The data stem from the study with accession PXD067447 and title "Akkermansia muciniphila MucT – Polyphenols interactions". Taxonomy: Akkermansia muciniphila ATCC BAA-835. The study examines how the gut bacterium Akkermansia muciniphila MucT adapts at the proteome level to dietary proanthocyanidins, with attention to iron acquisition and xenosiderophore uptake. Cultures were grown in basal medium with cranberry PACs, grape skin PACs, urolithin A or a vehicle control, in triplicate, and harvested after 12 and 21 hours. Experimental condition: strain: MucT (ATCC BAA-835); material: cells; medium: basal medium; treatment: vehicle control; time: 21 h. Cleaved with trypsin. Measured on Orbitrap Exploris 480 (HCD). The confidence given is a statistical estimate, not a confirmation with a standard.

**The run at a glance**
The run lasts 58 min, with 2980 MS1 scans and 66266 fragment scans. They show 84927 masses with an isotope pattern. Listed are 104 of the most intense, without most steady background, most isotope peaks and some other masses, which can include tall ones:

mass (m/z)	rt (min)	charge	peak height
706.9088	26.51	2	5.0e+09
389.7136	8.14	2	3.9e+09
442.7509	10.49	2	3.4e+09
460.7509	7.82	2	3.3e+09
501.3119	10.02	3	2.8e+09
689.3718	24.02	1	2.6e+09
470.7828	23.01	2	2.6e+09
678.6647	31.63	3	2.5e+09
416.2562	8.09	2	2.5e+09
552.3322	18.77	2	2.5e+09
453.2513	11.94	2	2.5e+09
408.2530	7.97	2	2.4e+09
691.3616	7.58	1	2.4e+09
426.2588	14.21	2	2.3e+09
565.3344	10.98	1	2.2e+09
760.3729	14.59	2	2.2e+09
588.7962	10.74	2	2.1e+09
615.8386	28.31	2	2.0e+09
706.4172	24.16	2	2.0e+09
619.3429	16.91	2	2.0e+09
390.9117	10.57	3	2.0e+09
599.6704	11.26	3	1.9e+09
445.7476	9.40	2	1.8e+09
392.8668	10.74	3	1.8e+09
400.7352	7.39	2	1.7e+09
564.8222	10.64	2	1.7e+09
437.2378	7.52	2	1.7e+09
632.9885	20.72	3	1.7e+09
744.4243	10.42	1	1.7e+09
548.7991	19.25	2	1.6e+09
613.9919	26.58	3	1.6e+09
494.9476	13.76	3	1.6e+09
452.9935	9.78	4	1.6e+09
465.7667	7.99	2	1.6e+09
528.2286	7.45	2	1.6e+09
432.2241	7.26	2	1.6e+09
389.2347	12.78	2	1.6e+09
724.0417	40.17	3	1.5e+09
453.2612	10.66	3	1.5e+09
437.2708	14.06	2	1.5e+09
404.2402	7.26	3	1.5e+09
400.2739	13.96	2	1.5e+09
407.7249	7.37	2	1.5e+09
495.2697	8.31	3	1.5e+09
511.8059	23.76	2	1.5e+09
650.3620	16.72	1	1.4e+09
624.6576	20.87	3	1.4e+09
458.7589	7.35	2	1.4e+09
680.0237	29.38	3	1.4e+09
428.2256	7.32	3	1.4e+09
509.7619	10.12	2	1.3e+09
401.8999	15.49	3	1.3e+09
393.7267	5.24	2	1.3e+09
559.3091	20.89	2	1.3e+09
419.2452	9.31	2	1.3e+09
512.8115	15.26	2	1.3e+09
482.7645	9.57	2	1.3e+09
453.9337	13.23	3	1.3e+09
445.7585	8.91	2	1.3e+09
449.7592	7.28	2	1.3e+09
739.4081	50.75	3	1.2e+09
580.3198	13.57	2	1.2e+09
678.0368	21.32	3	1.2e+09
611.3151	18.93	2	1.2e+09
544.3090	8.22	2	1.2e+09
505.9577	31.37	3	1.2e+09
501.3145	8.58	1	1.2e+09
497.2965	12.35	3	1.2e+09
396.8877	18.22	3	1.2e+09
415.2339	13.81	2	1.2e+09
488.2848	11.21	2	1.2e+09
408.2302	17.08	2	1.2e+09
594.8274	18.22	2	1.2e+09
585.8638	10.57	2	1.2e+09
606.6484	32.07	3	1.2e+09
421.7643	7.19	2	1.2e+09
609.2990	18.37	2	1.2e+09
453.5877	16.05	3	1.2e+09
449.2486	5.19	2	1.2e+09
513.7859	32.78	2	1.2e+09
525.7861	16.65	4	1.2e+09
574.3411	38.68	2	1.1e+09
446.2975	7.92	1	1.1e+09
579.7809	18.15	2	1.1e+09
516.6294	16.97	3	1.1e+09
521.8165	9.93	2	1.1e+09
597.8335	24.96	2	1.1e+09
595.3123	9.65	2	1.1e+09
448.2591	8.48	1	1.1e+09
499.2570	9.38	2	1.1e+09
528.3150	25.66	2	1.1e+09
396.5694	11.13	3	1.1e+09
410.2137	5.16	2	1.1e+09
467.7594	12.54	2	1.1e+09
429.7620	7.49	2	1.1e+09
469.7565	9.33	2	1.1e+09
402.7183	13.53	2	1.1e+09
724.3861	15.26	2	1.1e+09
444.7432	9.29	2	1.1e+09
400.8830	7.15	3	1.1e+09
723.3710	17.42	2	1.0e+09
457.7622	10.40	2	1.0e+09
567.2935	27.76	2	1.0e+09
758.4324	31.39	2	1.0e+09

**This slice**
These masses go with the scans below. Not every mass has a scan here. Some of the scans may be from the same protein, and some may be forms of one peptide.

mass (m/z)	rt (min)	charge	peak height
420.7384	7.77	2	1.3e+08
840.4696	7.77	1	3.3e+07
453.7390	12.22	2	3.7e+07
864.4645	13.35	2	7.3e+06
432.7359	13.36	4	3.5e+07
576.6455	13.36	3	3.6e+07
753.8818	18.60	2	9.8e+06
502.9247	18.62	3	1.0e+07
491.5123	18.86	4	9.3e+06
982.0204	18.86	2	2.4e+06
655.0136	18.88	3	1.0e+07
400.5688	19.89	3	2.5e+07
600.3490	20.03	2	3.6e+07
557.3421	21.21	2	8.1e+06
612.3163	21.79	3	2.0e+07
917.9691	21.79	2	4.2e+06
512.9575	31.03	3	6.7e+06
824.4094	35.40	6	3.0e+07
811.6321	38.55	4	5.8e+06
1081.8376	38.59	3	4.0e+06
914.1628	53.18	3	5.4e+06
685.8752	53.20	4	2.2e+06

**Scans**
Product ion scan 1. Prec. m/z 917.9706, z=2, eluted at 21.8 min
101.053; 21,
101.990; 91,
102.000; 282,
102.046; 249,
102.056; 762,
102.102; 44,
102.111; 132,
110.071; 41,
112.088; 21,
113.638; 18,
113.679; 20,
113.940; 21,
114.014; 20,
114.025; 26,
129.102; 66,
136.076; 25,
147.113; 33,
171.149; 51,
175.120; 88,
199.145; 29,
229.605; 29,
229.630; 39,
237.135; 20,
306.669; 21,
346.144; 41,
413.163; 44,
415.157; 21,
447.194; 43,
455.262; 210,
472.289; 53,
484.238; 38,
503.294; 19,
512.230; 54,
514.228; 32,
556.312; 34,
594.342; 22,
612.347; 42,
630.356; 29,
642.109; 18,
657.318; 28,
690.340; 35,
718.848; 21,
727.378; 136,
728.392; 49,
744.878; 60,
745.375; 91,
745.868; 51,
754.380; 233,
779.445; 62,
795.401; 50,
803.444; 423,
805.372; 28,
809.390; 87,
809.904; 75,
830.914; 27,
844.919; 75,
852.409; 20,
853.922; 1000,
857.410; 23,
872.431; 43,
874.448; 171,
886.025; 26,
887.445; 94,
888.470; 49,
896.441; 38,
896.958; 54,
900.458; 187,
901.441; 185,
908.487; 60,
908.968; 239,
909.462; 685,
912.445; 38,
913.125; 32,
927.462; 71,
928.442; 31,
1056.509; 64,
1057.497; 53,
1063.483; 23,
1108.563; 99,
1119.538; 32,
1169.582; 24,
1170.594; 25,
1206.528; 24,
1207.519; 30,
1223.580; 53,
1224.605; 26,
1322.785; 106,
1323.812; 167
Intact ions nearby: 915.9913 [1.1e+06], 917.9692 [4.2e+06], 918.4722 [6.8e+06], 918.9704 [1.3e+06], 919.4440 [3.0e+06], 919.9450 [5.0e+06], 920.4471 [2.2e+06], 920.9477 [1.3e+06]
Top candidate: VVEAGRDAEELYREAK
Chance of being right: 99%
Matched peaks: [(147.11, "y1"), (503.29, "y4"), (779.45, "y6"), (908.49, "y7"), (1108.56, "y9"), (1223.58, "y10"), (754.38, "y13++"), (199.15, "b2"), (612.35, "b6"), (727.38, "b7"), (927.46, "b9"), (1056.51, "b10"), (1169.58, "b11"), (744.88, "b13++"), (809.39, "b14++"), (844.92, "b15++"), (129.10, "y1-H2O"), (745.38, "y13-H2O++"), (745.87, "y13-NH3++"), (809.90, "y14-H2O++"), (594.34, "b6-H2O"), (171.15, "a2"), (908.97, "p-H2O++"), (909.46, "p-NH3++"), (102.06, "E immonium"), (112.09, "R-NH3 immonium"), (136.08, "Y immonium"), (1170.59, "b11 isotope")]

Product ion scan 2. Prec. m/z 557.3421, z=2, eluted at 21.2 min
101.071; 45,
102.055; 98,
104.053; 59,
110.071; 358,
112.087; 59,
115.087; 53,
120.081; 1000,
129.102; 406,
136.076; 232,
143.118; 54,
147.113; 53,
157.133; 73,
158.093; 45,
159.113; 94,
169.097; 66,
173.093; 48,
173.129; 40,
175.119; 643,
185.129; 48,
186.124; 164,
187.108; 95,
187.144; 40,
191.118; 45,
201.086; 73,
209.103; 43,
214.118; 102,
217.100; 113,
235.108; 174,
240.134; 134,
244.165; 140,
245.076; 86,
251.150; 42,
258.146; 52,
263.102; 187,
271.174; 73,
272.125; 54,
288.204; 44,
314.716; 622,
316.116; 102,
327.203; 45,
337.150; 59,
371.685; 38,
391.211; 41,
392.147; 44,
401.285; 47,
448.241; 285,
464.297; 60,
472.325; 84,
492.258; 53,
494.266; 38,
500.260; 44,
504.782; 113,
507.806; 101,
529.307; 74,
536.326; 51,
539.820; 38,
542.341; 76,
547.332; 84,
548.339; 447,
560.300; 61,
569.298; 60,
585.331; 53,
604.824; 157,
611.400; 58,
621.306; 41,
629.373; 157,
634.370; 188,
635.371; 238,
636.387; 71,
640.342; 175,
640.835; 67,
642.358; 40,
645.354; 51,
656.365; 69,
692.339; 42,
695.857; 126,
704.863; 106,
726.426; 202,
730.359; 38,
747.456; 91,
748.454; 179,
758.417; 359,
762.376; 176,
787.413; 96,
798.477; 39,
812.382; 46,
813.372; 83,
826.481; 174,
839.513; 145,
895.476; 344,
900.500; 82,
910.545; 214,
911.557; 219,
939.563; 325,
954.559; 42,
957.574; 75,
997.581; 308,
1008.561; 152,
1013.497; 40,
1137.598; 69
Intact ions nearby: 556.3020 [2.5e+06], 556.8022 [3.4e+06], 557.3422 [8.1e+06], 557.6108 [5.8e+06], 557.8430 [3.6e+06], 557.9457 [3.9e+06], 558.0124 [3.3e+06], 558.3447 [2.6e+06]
Top candidate: VSAIDRAILR
Chance of being right: 99%
Matched peaks: [(175.12, "y1"), (288.20, "y2"), (401.29, "y3"), (472.33, "y4"), (314.72, "y5++"), (507.81, "y9++"), (187.11, "b2"), (258.15, "b3"), (642.36, "b6"), (826.48, "b8"), (939.56, "b9"), (158.09, "y1-NH3"), (271.17, "y2-NH3"), (611.40, "y5-NH3"), (726.43, "y6-NH3"), (839.51, "y7-NH3"), (910.55, "y8-NH3"), (997.58, "y9-NH3"), (169.10, "b2-H2O"), (240.13, "b3-H2O"), (159.11, "a2"), (548.34, "p-H2O++"), (112.09, "R-NH3 immonium"), (911.56, "y8-NH3 isotope")]
Further peaks fit a co-eluting peptide: FDEAAELHEQQVVR (3+, m/z 557.61): b2 263.10, b3 392.15, y5 629.37, y6 758.42, y7 895.48, y8 1008.56, y9 1137.60

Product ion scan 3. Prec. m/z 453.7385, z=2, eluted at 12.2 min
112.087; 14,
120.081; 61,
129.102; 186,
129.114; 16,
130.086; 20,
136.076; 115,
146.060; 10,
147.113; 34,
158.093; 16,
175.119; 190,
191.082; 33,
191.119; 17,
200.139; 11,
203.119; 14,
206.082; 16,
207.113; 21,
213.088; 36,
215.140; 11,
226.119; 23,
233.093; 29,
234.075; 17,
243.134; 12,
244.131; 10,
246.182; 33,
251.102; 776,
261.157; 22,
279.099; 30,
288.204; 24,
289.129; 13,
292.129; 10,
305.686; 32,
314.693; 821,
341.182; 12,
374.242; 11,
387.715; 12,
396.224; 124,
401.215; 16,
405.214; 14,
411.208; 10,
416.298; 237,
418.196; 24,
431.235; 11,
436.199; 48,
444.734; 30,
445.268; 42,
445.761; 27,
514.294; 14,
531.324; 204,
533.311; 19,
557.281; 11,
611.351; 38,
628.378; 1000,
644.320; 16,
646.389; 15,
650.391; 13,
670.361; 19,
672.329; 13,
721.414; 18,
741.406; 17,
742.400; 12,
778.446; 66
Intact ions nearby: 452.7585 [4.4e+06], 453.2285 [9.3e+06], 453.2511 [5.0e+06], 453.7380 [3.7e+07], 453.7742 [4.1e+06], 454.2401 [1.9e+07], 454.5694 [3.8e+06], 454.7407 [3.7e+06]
Top candidate: DYPDKLR
Chance of being right: 99%
Matched peaks: [(175.12, "y1"), (288.20, "y2"), (416.30, "y3"), (531.32, "y4"), (628.38, "y5"), (314.69, "y5++"), (396.22, "y6++"), (279.10, "b2"), (158.09, "y1-NH3"), (514.29, "y4-NH3"), (611.35, "y5-NH3"), (305.69, "y5-H2O++"), (387.72, "y6-NH3++"), (251.10, "a2"), (444.73, "p-H2O++"), (213.09, "int(PD)"), (244.13, "int(DK)"), (341.18, "int(PDK)"), (112.09, "R-NH3 immonium"), (129.11, "R immonium"), (136.08, "Y immonium")]
Further peaks fit a co-eluting peptide: KGAYLLNK (2+, m/z 453.77): y1 147.11, y2 261.16, y3 374.24, b5 533.31, b6 646.39, y5 650.39, y7 778.45

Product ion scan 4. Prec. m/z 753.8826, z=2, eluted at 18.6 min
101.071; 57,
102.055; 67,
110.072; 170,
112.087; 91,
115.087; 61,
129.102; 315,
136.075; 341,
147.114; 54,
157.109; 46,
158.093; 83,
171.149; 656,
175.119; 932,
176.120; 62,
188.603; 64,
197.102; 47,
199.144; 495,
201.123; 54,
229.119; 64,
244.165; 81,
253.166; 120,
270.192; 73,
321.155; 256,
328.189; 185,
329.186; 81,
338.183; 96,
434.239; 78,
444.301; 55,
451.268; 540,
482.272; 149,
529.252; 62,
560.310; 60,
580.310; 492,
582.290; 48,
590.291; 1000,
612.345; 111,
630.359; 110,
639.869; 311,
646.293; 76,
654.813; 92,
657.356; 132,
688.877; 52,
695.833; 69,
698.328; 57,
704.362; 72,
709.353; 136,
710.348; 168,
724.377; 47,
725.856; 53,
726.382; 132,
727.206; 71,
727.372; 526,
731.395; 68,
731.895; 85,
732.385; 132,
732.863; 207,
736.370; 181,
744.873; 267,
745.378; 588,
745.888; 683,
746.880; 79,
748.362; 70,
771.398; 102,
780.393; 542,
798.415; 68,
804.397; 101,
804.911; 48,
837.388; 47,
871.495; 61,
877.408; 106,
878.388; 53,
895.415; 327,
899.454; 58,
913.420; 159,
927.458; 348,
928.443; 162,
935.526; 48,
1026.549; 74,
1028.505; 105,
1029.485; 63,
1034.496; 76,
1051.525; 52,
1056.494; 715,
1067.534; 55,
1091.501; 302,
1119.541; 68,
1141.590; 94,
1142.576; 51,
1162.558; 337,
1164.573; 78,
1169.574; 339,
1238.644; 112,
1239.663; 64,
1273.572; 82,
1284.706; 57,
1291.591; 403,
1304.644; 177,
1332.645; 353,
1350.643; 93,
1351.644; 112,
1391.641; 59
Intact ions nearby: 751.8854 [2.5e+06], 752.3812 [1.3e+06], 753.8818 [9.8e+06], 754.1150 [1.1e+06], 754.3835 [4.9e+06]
Against scan 1, the neutral mass is about 328.18 Da lighter. The peaks in common include that scan's b2, b6, b7, b9, b10 and b11. Moved by the same mass: scan 1's y4 to 175.12 (y1 here), y6 to 451.27 (y3 here), y7 to 580.31 (y4 here), y9 to 780.39 (y6 here), y10 to 895.42 (y7 here).
Top candidate: VVEAGRDAEELYR
Chance of being right: 99%
Matched peaks: [(175.12, "y1"), (338.18, "y2"), (451.27, "y3"), (580.31, "y4"), (709.35, "y5"), (780.39, "y6"), (895.42, "y7"), (1051.53, "y8"), (590.29, "y10++"), (654.81, "y11++"), (199.14, "b2"), (328.19, "b3"), (612.35, "b6"), (727.37, "b7"), (798.42, "b8"), (927.46, "b9"), (1056.49, "b10"), (1169.57, "b11"), (1332.65, "b12"), (157.11, "y1-H2O"), (158.09, "y1-NH3"), (321.16, "y2-NH3"), (434.24, "y3-NH3"), (877.41, "y7-H2O"), (878.39, "y7-NH3"), (1034.50, "y8-NH3"), (1091.50, "y9-NH3"), (1162.56, "y10-NH3"), (1291.59, "y11-NH3"), (646.29, "y11-NH3++"), (695.83, "y12-NH3++"), (710.35, "b7-NH3"), (171.15, "a2"), (899.45, "a9"), (1028.51, "a10"), (1141.59, "a11"), (1304.64, "a12"), (744.87, "p-H2O++"), (745.38, "p-NH3++"), (201.12, "int(VE-CO)"), (229.12, "int(VE)"), (102.06, "E immonium"), (112.09, "R-NH3 immonium"), (136.08, "Y immonium")]

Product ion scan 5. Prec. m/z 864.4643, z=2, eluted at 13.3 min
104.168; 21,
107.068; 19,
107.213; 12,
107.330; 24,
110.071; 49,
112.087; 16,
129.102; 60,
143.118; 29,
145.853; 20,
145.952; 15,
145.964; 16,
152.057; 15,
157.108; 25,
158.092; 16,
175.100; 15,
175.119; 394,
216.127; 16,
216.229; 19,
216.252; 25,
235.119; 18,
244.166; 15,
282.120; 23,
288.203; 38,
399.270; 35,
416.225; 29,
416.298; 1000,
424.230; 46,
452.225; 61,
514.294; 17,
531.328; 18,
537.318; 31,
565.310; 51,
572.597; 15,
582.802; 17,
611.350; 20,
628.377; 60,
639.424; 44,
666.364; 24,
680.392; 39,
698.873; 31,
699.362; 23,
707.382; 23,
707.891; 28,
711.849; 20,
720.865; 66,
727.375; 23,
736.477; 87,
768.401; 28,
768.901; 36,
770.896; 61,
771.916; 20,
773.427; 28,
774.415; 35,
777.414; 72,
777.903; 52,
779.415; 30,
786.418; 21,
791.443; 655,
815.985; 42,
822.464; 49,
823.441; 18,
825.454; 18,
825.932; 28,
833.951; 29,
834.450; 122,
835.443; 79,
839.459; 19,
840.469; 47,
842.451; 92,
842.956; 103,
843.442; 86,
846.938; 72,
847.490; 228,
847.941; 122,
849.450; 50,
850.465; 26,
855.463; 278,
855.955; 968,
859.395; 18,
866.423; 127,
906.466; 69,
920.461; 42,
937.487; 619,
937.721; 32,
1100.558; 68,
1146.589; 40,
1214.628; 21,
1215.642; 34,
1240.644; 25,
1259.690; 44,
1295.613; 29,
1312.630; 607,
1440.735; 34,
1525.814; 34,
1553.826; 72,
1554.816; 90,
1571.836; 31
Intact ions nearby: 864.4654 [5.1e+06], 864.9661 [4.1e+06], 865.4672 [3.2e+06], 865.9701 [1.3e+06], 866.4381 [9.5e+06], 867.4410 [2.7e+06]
Relative to scan 3, the neutral mass is about 821.45 Da heavier. Recurring here: that scan's y1, y2, y3, y4 and y5. Shifted by that mass: that scan's b2 to 1100.56 (b10 here).
Top candidate: AVSGHLTRDYPDKLR
Chance of being right: 99%
Matched peaks: [(175.12, "y1"), (288.20, "y2"), (416.30, "y3"), (531.33, "y4"), (628.38, "y5"), (791.44, "y6"), (906.47, "y7"), (707.38, "y11++"), (779.42, "y13++"), (452.23, "b5"), (565.31, "b6"), (666.36, "b7"), (822.46, "b8"), (937.49, "b9"), (1100.56, "b10"), (1312.63, "b12"), (1440.74, "b13"), (720.87, "b13++"), (1553.83, "b14"), (777.41, "b14++"), (157.11, "y1-H2O"), (158.09, "y1-NH3"), (399.27, "y3-NH3"), (514.29, "y4-NH3"), (611.35, "y5-NH3"), (773.43, "y6-H2O"), (774.42, "y6-NH3"), (1146.59, "y9-NH3"), (1259.69, "y10-NH3"), (698.87, "y11-NH3++"), (727.38, "y12-NH3++"), (770.90, "y13-NH3++"), (920.46, "b9-NH3"), (1295.61, "b12-NH3"), (711.85, "b13-H2O++"), (768.40, "b14-H2O++"), (768.90, "b14-NH3++"), (143.12, "a2"), (424.23, "a5"), (537.32, "a6"), (1525.81, "a14"), (855.46, "p-H2O++"), (855.96, "p-NH3++"), (282.12, "int(SGH)"), (110.07, "H immonium"), (112.09, "R-NH3 immonium"), (1554.82, "b14 isotope")]

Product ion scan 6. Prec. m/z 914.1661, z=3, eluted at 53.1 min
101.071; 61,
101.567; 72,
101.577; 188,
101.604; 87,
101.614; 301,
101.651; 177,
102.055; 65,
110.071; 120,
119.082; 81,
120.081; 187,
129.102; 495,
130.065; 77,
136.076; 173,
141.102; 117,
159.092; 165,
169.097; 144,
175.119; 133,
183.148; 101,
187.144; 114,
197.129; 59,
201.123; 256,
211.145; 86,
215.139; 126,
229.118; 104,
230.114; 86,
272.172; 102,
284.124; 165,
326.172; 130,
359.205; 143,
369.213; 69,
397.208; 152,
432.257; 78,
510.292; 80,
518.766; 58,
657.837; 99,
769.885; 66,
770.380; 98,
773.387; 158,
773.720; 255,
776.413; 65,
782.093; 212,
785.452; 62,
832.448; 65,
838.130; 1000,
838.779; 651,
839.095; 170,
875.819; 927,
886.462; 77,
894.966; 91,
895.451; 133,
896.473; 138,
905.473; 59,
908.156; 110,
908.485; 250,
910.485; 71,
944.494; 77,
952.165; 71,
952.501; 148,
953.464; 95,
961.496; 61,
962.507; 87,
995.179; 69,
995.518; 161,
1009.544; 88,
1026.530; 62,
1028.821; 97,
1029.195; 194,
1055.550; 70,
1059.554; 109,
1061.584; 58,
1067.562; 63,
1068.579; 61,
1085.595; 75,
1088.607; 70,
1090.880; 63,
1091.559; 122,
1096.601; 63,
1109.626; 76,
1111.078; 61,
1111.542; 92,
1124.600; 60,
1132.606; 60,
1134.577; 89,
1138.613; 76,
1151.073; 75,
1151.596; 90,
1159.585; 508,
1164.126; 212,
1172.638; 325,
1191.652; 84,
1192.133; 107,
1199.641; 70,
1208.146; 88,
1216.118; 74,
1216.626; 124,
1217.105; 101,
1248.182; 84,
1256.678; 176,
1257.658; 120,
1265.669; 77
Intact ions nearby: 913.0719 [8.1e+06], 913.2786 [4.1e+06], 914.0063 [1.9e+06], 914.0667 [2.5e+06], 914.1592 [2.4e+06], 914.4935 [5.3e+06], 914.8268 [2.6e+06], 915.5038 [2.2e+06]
Top candidate: DLPAPIVISEAIRLSERFSSAESPR
Chance of being right: 90%
Matched peaks: [(175.12, "y1"), (272.17, "y2"), (359.21, "y3"), (518.77, "y9++"), (961.50, "y17++"), (1067.56, "y19++"), (1172.64, "y21++"), (1208.15, "y22++"), (1256.68, "y23++"), (838.13, "y23+++"), (875.82, "y24+++"), (229.12, "b2"), (326.17, "b3"), (397.21, "b4"), (1191.65, "b22++"), (952.50, "y17-H2O++"), (1164.13, "y21-NH3++"), (1199.64, "y22-NH3++"), (1248.18, "y23-NH3++"), (1088.61, "b11-H2O"), (201.12, "a2"), (369.21, "a4"), (908.16, "p-H2O+++"), (908.49, "p-NH3+++"), (102.06, "E immonium"), (120.08, "F immonium")]

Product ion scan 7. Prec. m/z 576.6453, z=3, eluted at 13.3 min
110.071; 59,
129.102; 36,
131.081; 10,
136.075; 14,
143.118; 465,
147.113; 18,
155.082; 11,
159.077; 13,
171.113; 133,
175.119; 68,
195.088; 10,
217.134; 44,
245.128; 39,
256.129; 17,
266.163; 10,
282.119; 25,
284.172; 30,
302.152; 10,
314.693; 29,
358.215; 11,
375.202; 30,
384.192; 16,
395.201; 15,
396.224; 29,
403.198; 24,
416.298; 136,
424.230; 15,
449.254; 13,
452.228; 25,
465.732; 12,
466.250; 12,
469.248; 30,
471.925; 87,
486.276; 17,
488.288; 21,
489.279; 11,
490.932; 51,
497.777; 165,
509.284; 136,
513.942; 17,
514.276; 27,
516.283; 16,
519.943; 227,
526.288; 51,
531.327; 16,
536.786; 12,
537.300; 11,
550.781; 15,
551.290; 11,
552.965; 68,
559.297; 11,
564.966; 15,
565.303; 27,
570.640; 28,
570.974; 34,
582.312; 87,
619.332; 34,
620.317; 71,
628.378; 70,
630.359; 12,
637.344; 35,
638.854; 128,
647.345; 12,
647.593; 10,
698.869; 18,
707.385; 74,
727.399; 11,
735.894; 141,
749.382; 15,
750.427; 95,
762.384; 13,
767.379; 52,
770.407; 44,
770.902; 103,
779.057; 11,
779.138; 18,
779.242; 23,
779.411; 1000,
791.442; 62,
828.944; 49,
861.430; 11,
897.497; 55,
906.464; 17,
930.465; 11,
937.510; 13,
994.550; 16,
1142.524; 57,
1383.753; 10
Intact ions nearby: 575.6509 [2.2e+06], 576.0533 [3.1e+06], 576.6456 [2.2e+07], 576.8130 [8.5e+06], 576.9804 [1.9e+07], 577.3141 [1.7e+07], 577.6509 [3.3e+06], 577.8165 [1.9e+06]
The same neutral mass as scan 5, at another charge and at about the same time. Shared peaks include that scan's y1, y3, y4, y5, y6, y7, y11++ and y13++.
Top candidate: AVSGHLTRDYPDKLR
Chance of being right: 99%
Matched peaks: [(175.12, "y1"), (416.30, "y3"), (531.33, "y4"), (266.16, "y4++"), (628.38, "y5"), (314.69, "y5++"), (791.44, "y6"), (396.22, "y6++"), (906.46, "y7"), (582.31, "y9++"), (638.85, "y10++"), (707.39, "y11++"), (735.89, "y12++"), (490.93, "y12+++"), (779.41, "y13++"), (519.94, "y13+++"), (828.94, "y14++"), (552.97, "y14+++"), (171.11, "b2"), (452.23, "b5"), (469.25, "b9++"), (550.78, "b10++"), (698.87, "y11-NH3++"), (770.41, "y13-H2O++"), (770.90, "y13-NH3++"), (143.12, "a2"), (424.23, "a5"), (570.64, "p-H2O+++"), (570.97, "p-NH3+++"), (195.09, "int(GH)"), (282.12, "int(SGH)"), (395.20, "int(SGHL)"), (110.07, "H immonium"), (136.08, "Y immonium")]

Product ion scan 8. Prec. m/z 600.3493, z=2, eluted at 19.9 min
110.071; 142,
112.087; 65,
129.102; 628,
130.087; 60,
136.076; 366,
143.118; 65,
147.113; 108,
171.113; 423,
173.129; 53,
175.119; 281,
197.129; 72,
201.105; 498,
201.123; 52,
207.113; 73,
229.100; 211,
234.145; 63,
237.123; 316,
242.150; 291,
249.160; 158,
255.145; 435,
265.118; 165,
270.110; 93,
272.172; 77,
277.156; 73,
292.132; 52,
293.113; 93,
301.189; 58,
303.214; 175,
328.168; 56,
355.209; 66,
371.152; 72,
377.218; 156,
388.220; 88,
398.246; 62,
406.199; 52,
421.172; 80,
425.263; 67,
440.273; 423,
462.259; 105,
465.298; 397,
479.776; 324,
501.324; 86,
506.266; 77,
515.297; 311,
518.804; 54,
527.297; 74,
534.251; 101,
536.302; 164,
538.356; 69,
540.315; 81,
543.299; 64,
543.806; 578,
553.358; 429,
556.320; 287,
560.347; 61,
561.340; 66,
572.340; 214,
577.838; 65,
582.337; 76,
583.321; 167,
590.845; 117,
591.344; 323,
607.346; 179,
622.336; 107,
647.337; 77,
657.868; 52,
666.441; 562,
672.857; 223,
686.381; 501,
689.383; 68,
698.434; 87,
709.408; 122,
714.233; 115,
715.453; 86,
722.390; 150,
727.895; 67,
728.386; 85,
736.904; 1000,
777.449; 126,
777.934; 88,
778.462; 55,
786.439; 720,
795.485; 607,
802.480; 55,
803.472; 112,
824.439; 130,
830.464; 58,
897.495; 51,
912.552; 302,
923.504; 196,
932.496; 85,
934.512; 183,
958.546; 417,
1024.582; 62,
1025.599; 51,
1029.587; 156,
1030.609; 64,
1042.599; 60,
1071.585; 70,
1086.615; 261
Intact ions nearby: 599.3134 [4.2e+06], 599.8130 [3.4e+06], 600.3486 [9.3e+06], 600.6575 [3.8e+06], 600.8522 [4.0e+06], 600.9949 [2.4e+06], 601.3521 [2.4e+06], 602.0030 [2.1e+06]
Top candidate: LGAYELLHRK
Chance of being right: 99%
Matched peaks: [(147.11, "y1"), (303.21, "y2"), (440.27, "y3"), (553.36, "y4"), (666.44, "y5"), (795.49, "y6"), (398.25, "y6++"), (958.55, "y7"), (479.78, "y7++"), (1029.59, "y8"), (515.30, "y8++"), (1086.62, "y9"), (543.81, "y9++"), (171.11, "b2"), (242.15, "b3"), (534.25, "b5"), (647.34, "b6"), (527.30, "b9++"), (129.10, "y1-H2O"), (130.09, "y1-NH3"), (778.46, "y6-NH3"), (143.12, "a2"), (591.34, "p-H2O++"), (406.20, "int(YEL)"), (421.17, "int(GAYE)"), (110.07, "H immonium"), (112.09, "R-NH3 immonium"), (136.08, "Y immonium")]

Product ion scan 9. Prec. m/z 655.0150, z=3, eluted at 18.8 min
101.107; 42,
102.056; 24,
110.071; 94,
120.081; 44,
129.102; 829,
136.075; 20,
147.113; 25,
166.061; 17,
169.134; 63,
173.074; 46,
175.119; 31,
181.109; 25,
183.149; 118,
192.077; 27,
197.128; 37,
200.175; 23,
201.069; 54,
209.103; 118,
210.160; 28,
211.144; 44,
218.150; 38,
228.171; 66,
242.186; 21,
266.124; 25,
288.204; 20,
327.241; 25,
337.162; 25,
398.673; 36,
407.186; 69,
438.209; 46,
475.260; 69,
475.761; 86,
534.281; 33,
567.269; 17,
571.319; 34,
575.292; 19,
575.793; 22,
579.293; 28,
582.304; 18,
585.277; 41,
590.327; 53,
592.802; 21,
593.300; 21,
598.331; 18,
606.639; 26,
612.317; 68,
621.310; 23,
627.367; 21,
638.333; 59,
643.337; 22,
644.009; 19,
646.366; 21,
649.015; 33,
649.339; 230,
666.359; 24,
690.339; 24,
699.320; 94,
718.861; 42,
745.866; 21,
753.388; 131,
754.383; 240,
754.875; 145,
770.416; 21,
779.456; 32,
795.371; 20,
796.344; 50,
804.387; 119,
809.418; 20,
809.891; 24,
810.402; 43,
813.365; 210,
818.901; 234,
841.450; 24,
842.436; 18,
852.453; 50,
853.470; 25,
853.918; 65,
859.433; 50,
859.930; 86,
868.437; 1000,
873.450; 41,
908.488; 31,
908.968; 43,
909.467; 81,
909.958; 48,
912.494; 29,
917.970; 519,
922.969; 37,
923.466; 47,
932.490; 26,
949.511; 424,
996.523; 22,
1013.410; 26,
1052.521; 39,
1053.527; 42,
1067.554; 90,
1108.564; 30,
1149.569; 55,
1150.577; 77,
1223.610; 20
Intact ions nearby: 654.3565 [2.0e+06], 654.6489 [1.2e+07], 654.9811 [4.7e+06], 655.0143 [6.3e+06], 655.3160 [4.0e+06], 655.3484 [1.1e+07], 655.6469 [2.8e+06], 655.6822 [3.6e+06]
Compared with scan 1, the neutral mass is about 128.10 Da heavier. The peaks in common include scan 1's y1, y7, y9 and y13++. Shifted by that mass, divided by the ion's charge: that scan's b2 to 327.24 (b3 here), b14++ to 873.45 (b15++ here), b15++ to 908.97 (b16++ here).
Top candidate: KVVEAGRDAEELYREAK
Chance of being right: 99%
Matched peaks: [(147.11, "y1"), (218.15, "y2"), (666.36, "y5"), (908.49, "y7"), (1108.56, "y9"), (1223.61, "y10"), (718.86, "y12++"), (754.38, "y13++"), (818.90, "y14++"), (868.44, "y15++"), (579.29, "y15+++"), (917.97, "y16++"), (612.32, "y16+++"), (228.17, "b2"), (327.24, "b3"), (592.80, "b11++"), (649.34, "b12++"), (873.45, "b15++"), (908.97, "b16++"), (129.10, "y1-H2O"), (745.87, "y13-NH3++"), (809.89, "y14-H2O++"), (859.43, "y15-H2O++"), (859.93, "y15-NH3++"), (210.16, "b2-H2O"), (211.14, "b2-NH3"), (909.47, "b9-NH3"), (101.11, "a1"), (200.18, "a2"), (649.02, "p-H2O+++"), (102.06, "E immonium"), (136.08, "Y immonium"), (593.30, "b11++ isotope")]
Further peaks fit a co-eluting peptide: AHGATFNNPCPVYDAKTR (3+, m/z 654.65): y1 175.12, b2 209.10, b3 266.12, b4 337.16, b5 438.21, b6 585.28, y5 590.33, b7 699.32, y6 753.39, b8 813.37, y8 949.51, y9 1052.52, y10 1149.57

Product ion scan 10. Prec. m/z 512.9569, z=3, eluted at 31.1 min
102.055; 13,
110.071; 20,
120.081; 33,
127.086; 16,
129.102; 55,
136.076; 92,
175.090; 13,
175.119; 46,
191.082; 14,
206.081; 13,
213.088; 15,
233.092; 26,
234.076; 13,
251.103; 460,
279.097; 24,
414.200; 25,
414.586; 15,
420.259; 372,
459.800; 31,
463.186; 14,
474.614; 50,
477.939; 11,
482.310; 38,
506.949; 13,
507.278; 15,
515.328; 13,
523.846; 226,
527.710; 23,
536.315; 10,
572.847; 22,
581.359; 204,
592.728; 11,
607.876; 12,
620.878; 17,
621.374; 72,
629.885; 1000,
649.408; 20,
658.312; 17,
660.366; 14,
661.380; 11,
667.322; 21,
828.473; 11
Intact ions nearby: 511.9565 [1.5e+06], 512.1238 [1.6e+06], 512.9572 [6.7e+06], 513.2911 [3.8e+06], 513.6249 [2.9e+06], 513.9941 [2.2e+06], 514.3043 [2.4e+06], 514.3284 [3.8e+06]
Relative to scan 3, the neutral mass is about 630.39 Da heavier. Shared peaks include scan 3's b2 and y1. Moved by the same mass, divided by the ion's charge: scan 3's y5++ to 629.89 (y10++ here).
Top candidate: DYPDKLRLFITR
Chance of being right: 99%
Matched peaks: [(175.12, "y1"), (536.32, "y4"), (649.41, "y5"), (459.80, "y7++"), (523.85, "y8++"), (581.36, "y9++"), (629.89, "y10++"), (420.26, "y10+++"), (474.61, "y11+++"), (279.10, "b2"), (515.33, "y8-NH3++"), (572.85, "y9-NH3++"), (620.88, "y10-H2O++"), (621.37, "y10-NH3++"), (251.10, "a2"), (506.95, "p-H2O+++"), (507.28, "p-NH3+++"), (213.09, "int(PD)"), (120.08, "F immonium"), (136.08, "Y immonium")]

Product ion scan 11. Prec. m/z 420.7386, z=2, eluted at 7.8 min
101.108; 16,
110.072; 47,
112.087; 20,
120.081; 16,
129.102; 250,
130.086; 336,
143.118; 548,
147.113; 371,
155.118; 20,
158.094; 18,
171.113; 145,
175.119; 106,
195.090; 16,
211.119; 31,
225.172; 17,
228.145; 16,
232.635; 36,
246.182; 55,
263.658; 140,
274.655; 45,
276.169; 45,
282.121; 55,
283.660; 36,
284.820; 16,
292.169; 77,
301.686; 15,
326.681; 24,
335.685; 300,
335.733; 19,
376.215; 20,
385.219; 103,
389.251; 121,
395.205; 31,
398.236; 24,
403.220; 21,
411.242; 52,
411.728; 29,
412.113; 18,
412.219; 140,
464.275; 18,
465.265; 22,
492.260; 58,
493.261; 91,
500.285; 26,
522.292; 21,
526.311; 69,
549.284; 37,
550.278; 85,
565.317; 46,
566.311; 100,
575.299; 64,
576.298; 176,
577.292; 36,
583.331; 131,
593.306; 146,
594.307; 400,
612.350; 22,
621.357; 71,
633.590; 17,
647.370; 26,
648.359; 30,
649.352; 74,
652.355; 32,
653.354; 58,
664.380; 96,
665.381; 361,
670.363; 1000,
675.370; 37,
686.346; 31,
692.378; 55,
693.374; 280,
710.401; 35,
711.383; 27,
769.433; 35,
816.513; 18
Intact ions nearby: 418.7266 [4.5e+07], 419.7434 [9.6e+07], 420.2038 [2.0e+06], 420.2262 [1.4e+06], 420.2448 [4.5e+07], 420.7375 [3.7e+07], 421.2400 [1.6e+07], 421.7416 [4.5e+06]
Compared with scan 5, this peptide measures about 887.45 Da lighter. Shared peaks include that scan's y1. Moved by the same mass, divided by the ion's charge: that scan's y11++ to 263.66 (y4++ here), y13++ to 335.69 (y6++ here).
Top candidate: AVSGHLTR
Chance of being right: 99%
Matched peaks: [(175.12, "y1"), (276.17, "y2"), (389.25, "y3"), (526.31, "y4"), (263.66, "y4++"), (583.33, "y5"), (292.17, "y5++"), (670.36, "y6"), (335.69, "y6++"), (769.43, "y7"), (385.22, "y7++"), (171.11, "b2"), (158.09, "y1-NH3"), (652.36, "y6-H2O"), (326.68, "y6-H2O++"), (376.22, "y7-H2O++"), (143.12, "a2"), (411.73, "p-H2O++"), (282.12, "int(SGH)"), (395.21, "int(SGHL)"), (110.07, "H immonium"), (112.09, "R-NH3 immonium")]

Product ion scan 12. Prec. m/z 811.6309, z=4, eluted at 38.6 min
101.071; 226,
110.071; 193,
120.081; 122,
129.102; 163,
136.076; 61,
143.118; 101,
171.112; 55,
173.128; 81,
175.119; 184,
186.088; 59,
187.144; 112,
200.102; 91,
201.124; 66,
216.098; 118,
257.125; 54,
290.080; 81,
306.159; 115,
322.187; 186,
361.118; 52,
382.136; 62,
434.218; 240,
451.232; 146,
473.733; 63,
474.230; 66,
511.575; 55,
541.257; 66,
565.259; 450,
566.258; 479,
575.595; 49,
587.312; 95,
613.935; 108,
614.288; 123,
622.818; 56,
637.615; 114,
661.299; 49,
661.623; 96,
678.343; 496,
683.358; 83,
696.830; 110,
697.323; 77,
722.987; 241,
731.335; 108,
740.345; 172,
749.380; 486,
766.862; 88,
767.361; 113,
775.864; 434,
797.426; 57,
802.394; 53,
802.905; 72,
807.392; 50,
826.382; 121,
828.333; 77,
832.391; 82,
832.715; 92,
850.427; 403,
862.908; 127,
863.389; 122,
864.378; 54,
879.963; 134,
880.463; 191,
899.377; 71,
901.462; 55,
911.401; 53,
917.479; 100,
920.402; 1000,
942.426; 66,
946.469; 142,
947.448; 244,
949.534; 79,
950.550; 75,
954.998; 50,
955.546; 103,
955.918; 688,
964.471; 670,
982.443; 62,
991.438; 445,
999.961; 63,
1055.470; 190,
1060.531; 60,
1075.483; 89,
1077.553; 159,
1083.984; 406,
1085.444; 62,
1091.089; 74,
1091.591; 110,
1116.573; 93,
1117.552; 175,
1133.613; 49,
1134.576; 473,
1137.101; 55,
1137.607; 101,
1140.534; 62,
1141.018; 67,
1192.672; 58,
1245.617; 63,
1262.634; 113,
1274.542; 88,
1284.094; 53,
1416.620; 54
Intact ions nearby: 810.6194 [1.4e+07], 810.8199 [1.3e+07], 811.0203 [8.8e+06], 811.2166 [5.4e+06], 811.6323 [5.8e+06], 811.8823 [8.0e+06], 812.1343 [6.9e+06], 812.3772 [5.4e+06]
Top candidate: ALHEDPSNDRGSLSAACDAAQGLNTALMQMR
Chance of being right: 99%
Matched peaks: [(175.12, "y1"), (306.16, "y2"), (434.22, "y3"), (565.26, "y4"), (678.34, "y5"), (749.38, "y6"), (850.43, "y7"), (964.47, "y8"), (1077.55, "y9"), (1134.58, "y10"), (1262.63, "y11"), (322.19, "b3"), (451.23, "b4"), (566.26, "b5"), (864.38, "b8"), (696.83, "b13++"), (740.35, "b14++"), (775.86, "b15++"), (541.26, "b16+++"), (575.60, "b17+++"), (920.40, "b18++"), (613.94, "b18+++"), (955.92, "b19++"), (637.62, "b19+++"), (991.44, "b20++"), (661.30, "b20+++"), (1055.47, "b21++"), (1083.98, "b22++"), (722.99, "b22+++"), (946.47, "y8-H2O"), (947.45, "y8-NH3"), (473.73, "y8-H2O++"), (474.23, "y8-NH3++"), (1060.53, "y9-NH3"), (1116.57, "y10-H2O"), (1117.55, "y10-NH3"), (1245.62, "y11-NH3"), (622.82, "y11-H2O++"), (731.34, "b14-H2O++"), (766.86, "b15-H2O++"), (911.40, "b18-H2O++"), (143.12, "int(GL-CO)"), (171.11, "int(GL)"), (173.13, "int(SL-CO)"), (186.09, "int(QG)"), (200.10, "int(AQ)"), (201.12, "int(SL)"), (216.10, "int(NT)"), (257.13, "int(AQG)"), (290.08, "int(ACD)"), (361.12, "int(AACD)"), (382.14, "int(HED)"), (101.07, "Q immonium"), (110.07, "H immonium"), (767.36, "b15-H2O++ isotope")]

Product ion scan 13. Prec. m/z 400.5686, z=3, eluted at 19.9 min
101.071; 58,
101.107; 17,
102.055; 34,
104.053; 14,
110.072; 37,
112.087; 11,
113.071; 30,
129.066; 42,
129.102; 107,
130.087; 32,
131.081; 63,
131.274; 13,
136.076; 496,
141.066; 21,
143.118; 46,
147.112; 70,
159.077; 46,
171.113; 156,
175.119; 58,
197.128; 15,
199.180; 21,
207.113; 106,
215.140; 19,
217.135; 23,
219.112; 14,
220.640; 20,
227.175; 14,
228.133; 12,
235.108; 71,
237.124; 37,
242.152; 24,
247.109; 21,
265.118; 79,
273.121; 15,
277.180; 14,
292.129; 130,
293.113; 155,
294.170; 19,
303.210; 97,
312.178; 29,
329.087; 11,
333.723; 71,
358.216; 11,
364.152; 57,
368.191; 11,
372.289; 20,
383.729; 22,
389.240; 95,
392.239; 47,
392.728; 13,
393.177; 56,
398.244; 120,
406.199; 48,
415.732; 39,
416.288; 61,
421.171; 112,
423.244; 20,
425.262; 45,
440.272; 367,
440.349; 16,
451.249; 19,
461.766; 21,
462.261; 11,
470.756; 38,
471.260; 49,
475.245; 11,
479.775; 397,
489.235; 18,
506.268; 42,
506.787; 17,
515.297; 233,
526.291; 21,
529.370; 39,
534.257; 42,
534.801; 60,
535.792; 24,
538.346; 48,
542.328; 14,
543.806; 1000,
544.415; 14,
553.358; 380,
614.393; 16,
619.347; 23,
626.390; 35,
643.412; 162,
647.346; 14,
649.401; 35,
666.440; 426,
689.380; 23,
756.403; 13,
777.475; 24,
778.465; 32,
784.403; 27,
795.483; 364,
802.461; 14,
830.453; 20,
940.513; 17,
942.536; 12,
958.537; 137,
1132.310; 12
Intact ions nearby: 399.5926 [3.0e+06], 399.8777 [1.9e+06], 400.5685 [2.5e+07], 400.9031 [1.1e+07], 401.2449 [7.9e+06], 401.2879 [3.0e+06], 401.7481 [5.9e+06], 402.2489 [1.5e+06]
Same neutral mass as scan 8, at another charge and at about the same time. The peaks in common include that scan's y4, y5, y6, y6++, y7, y7++, y8++ and y9++.
Top candidate: LGAYELLHRK
Chance of being right: 99%
Matched peaks: [(147.11, "y1"), (303.21, "y2"), (440.27, "y3"), (220.64, "y3++"), (553.36, "y4"), (277.18, "y4++"), (666.44, "y5"), (333.72, "y5++"), (795.48, "y6"), (398.24, "y6++"), (958.54, "y7"), (479.78, "y7++"), (515.30, "y8++"), (543.81, "y9++"), (171.11, "b2"), (242.15, "b3"), (534.26, "b5"), (647.35, "b6"), (129.10, "y1-H2O"), (130.09, "y1-NH3"), (423.24, "y3-NH3"), (777.48, "y6-H2O"), (778.47, "y6-NH3"), (389.24, "y6-H2O++"), (471.26, "y7-NH3++"), (506.79, "y8-NH3++"), (534.80, "y9-H2O++"), (143.12, "a2"), (619.35, "a6"), (101.07, "int(GA-CO)"), (129.07, "int(GA)"), (199.18, "int(LL-CO)"), (207.11, "int(AY-CO)"), (227.18, "int(LL)"), (235.11, "int(AY)"), (265.12, "int(YE-CO)"), (292.13, "int(GAY)"), (293.11, "int(YE)"), (294.17, "int(HR)"), (364.15, "int(AYE)"), (406.20, "int(YEL)"), (421.17, "int(GAYE)"), (101.11, "K immonium"), (102.06, "E immonium"), (110.07, "H immonium"), (112.09, "R-NH3 immonium"), (136.08, "Y immonium")]

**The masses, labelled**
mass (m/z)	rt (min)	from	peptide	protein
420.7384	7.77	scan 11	AVSGHLTR	nusB
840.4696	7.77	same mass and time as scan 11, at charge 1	AVSGHLTR	nusB
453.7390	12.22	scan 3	DYPDKLR	nusB
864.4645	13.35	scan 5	AVSGHLTRDYPDKLR	nusB
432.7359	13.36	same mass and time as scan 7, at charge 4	AVSGHLTRDYPDKLR	nusB
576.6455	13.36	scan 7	AVSGHLTRDYPDKLR	nusB
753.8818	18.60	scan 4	VVEAGRDAEELYR	nusB
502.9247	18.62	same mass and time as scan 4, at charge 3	VVEAGRDAEELYR	nusB
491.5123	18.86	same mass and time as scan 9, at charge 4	KVVEAGRDAEELYREAK	nusB
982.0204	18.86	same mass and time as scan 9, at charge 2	KVVEAGRDAEELYREAK	nusB
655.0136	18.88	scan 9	KVVEAGRDAEELYREAK	nusB
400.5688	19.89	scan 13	LGAYELLHRK	nusB
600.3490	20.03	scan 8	LGAYELLHRK	nusB
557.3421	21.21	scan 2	VSAIDRAILR	nusB
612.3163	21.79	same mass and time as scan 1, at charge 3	VVEAGRDAEELYREAK	nusB
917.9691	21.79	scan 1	VVEAGRDAEELYREAK	nusB
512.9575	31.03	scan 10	DYPDKLRLFITR	nusB
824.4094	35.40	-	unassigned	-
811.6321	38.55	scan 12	ALHEDPSNDRGSLSAACDAAQGLNTALMQMR	nusB
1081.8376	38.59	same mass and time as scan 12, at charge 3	ALHEDPSNDRGSLSAACDAAQGLNTALMQMR	nusB
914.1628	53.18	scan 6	DLPAPIVISEAIRLSERFSSAESPR	nusB
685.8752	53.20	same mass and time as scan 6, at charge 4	DLPAPIVISEAIRLSERFSSAESPR	nusB

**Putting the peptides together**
- Scans 1, 2, 3, 4, 5, 6, 7, 8, 9, 10, 11, 12 and 13: 11 peptides of Transcription antitermination protein NusB (nusB, B2UNF0). These scans cover residues 48-67, 108-138, 189-205 and 234-278 of its 294 residues.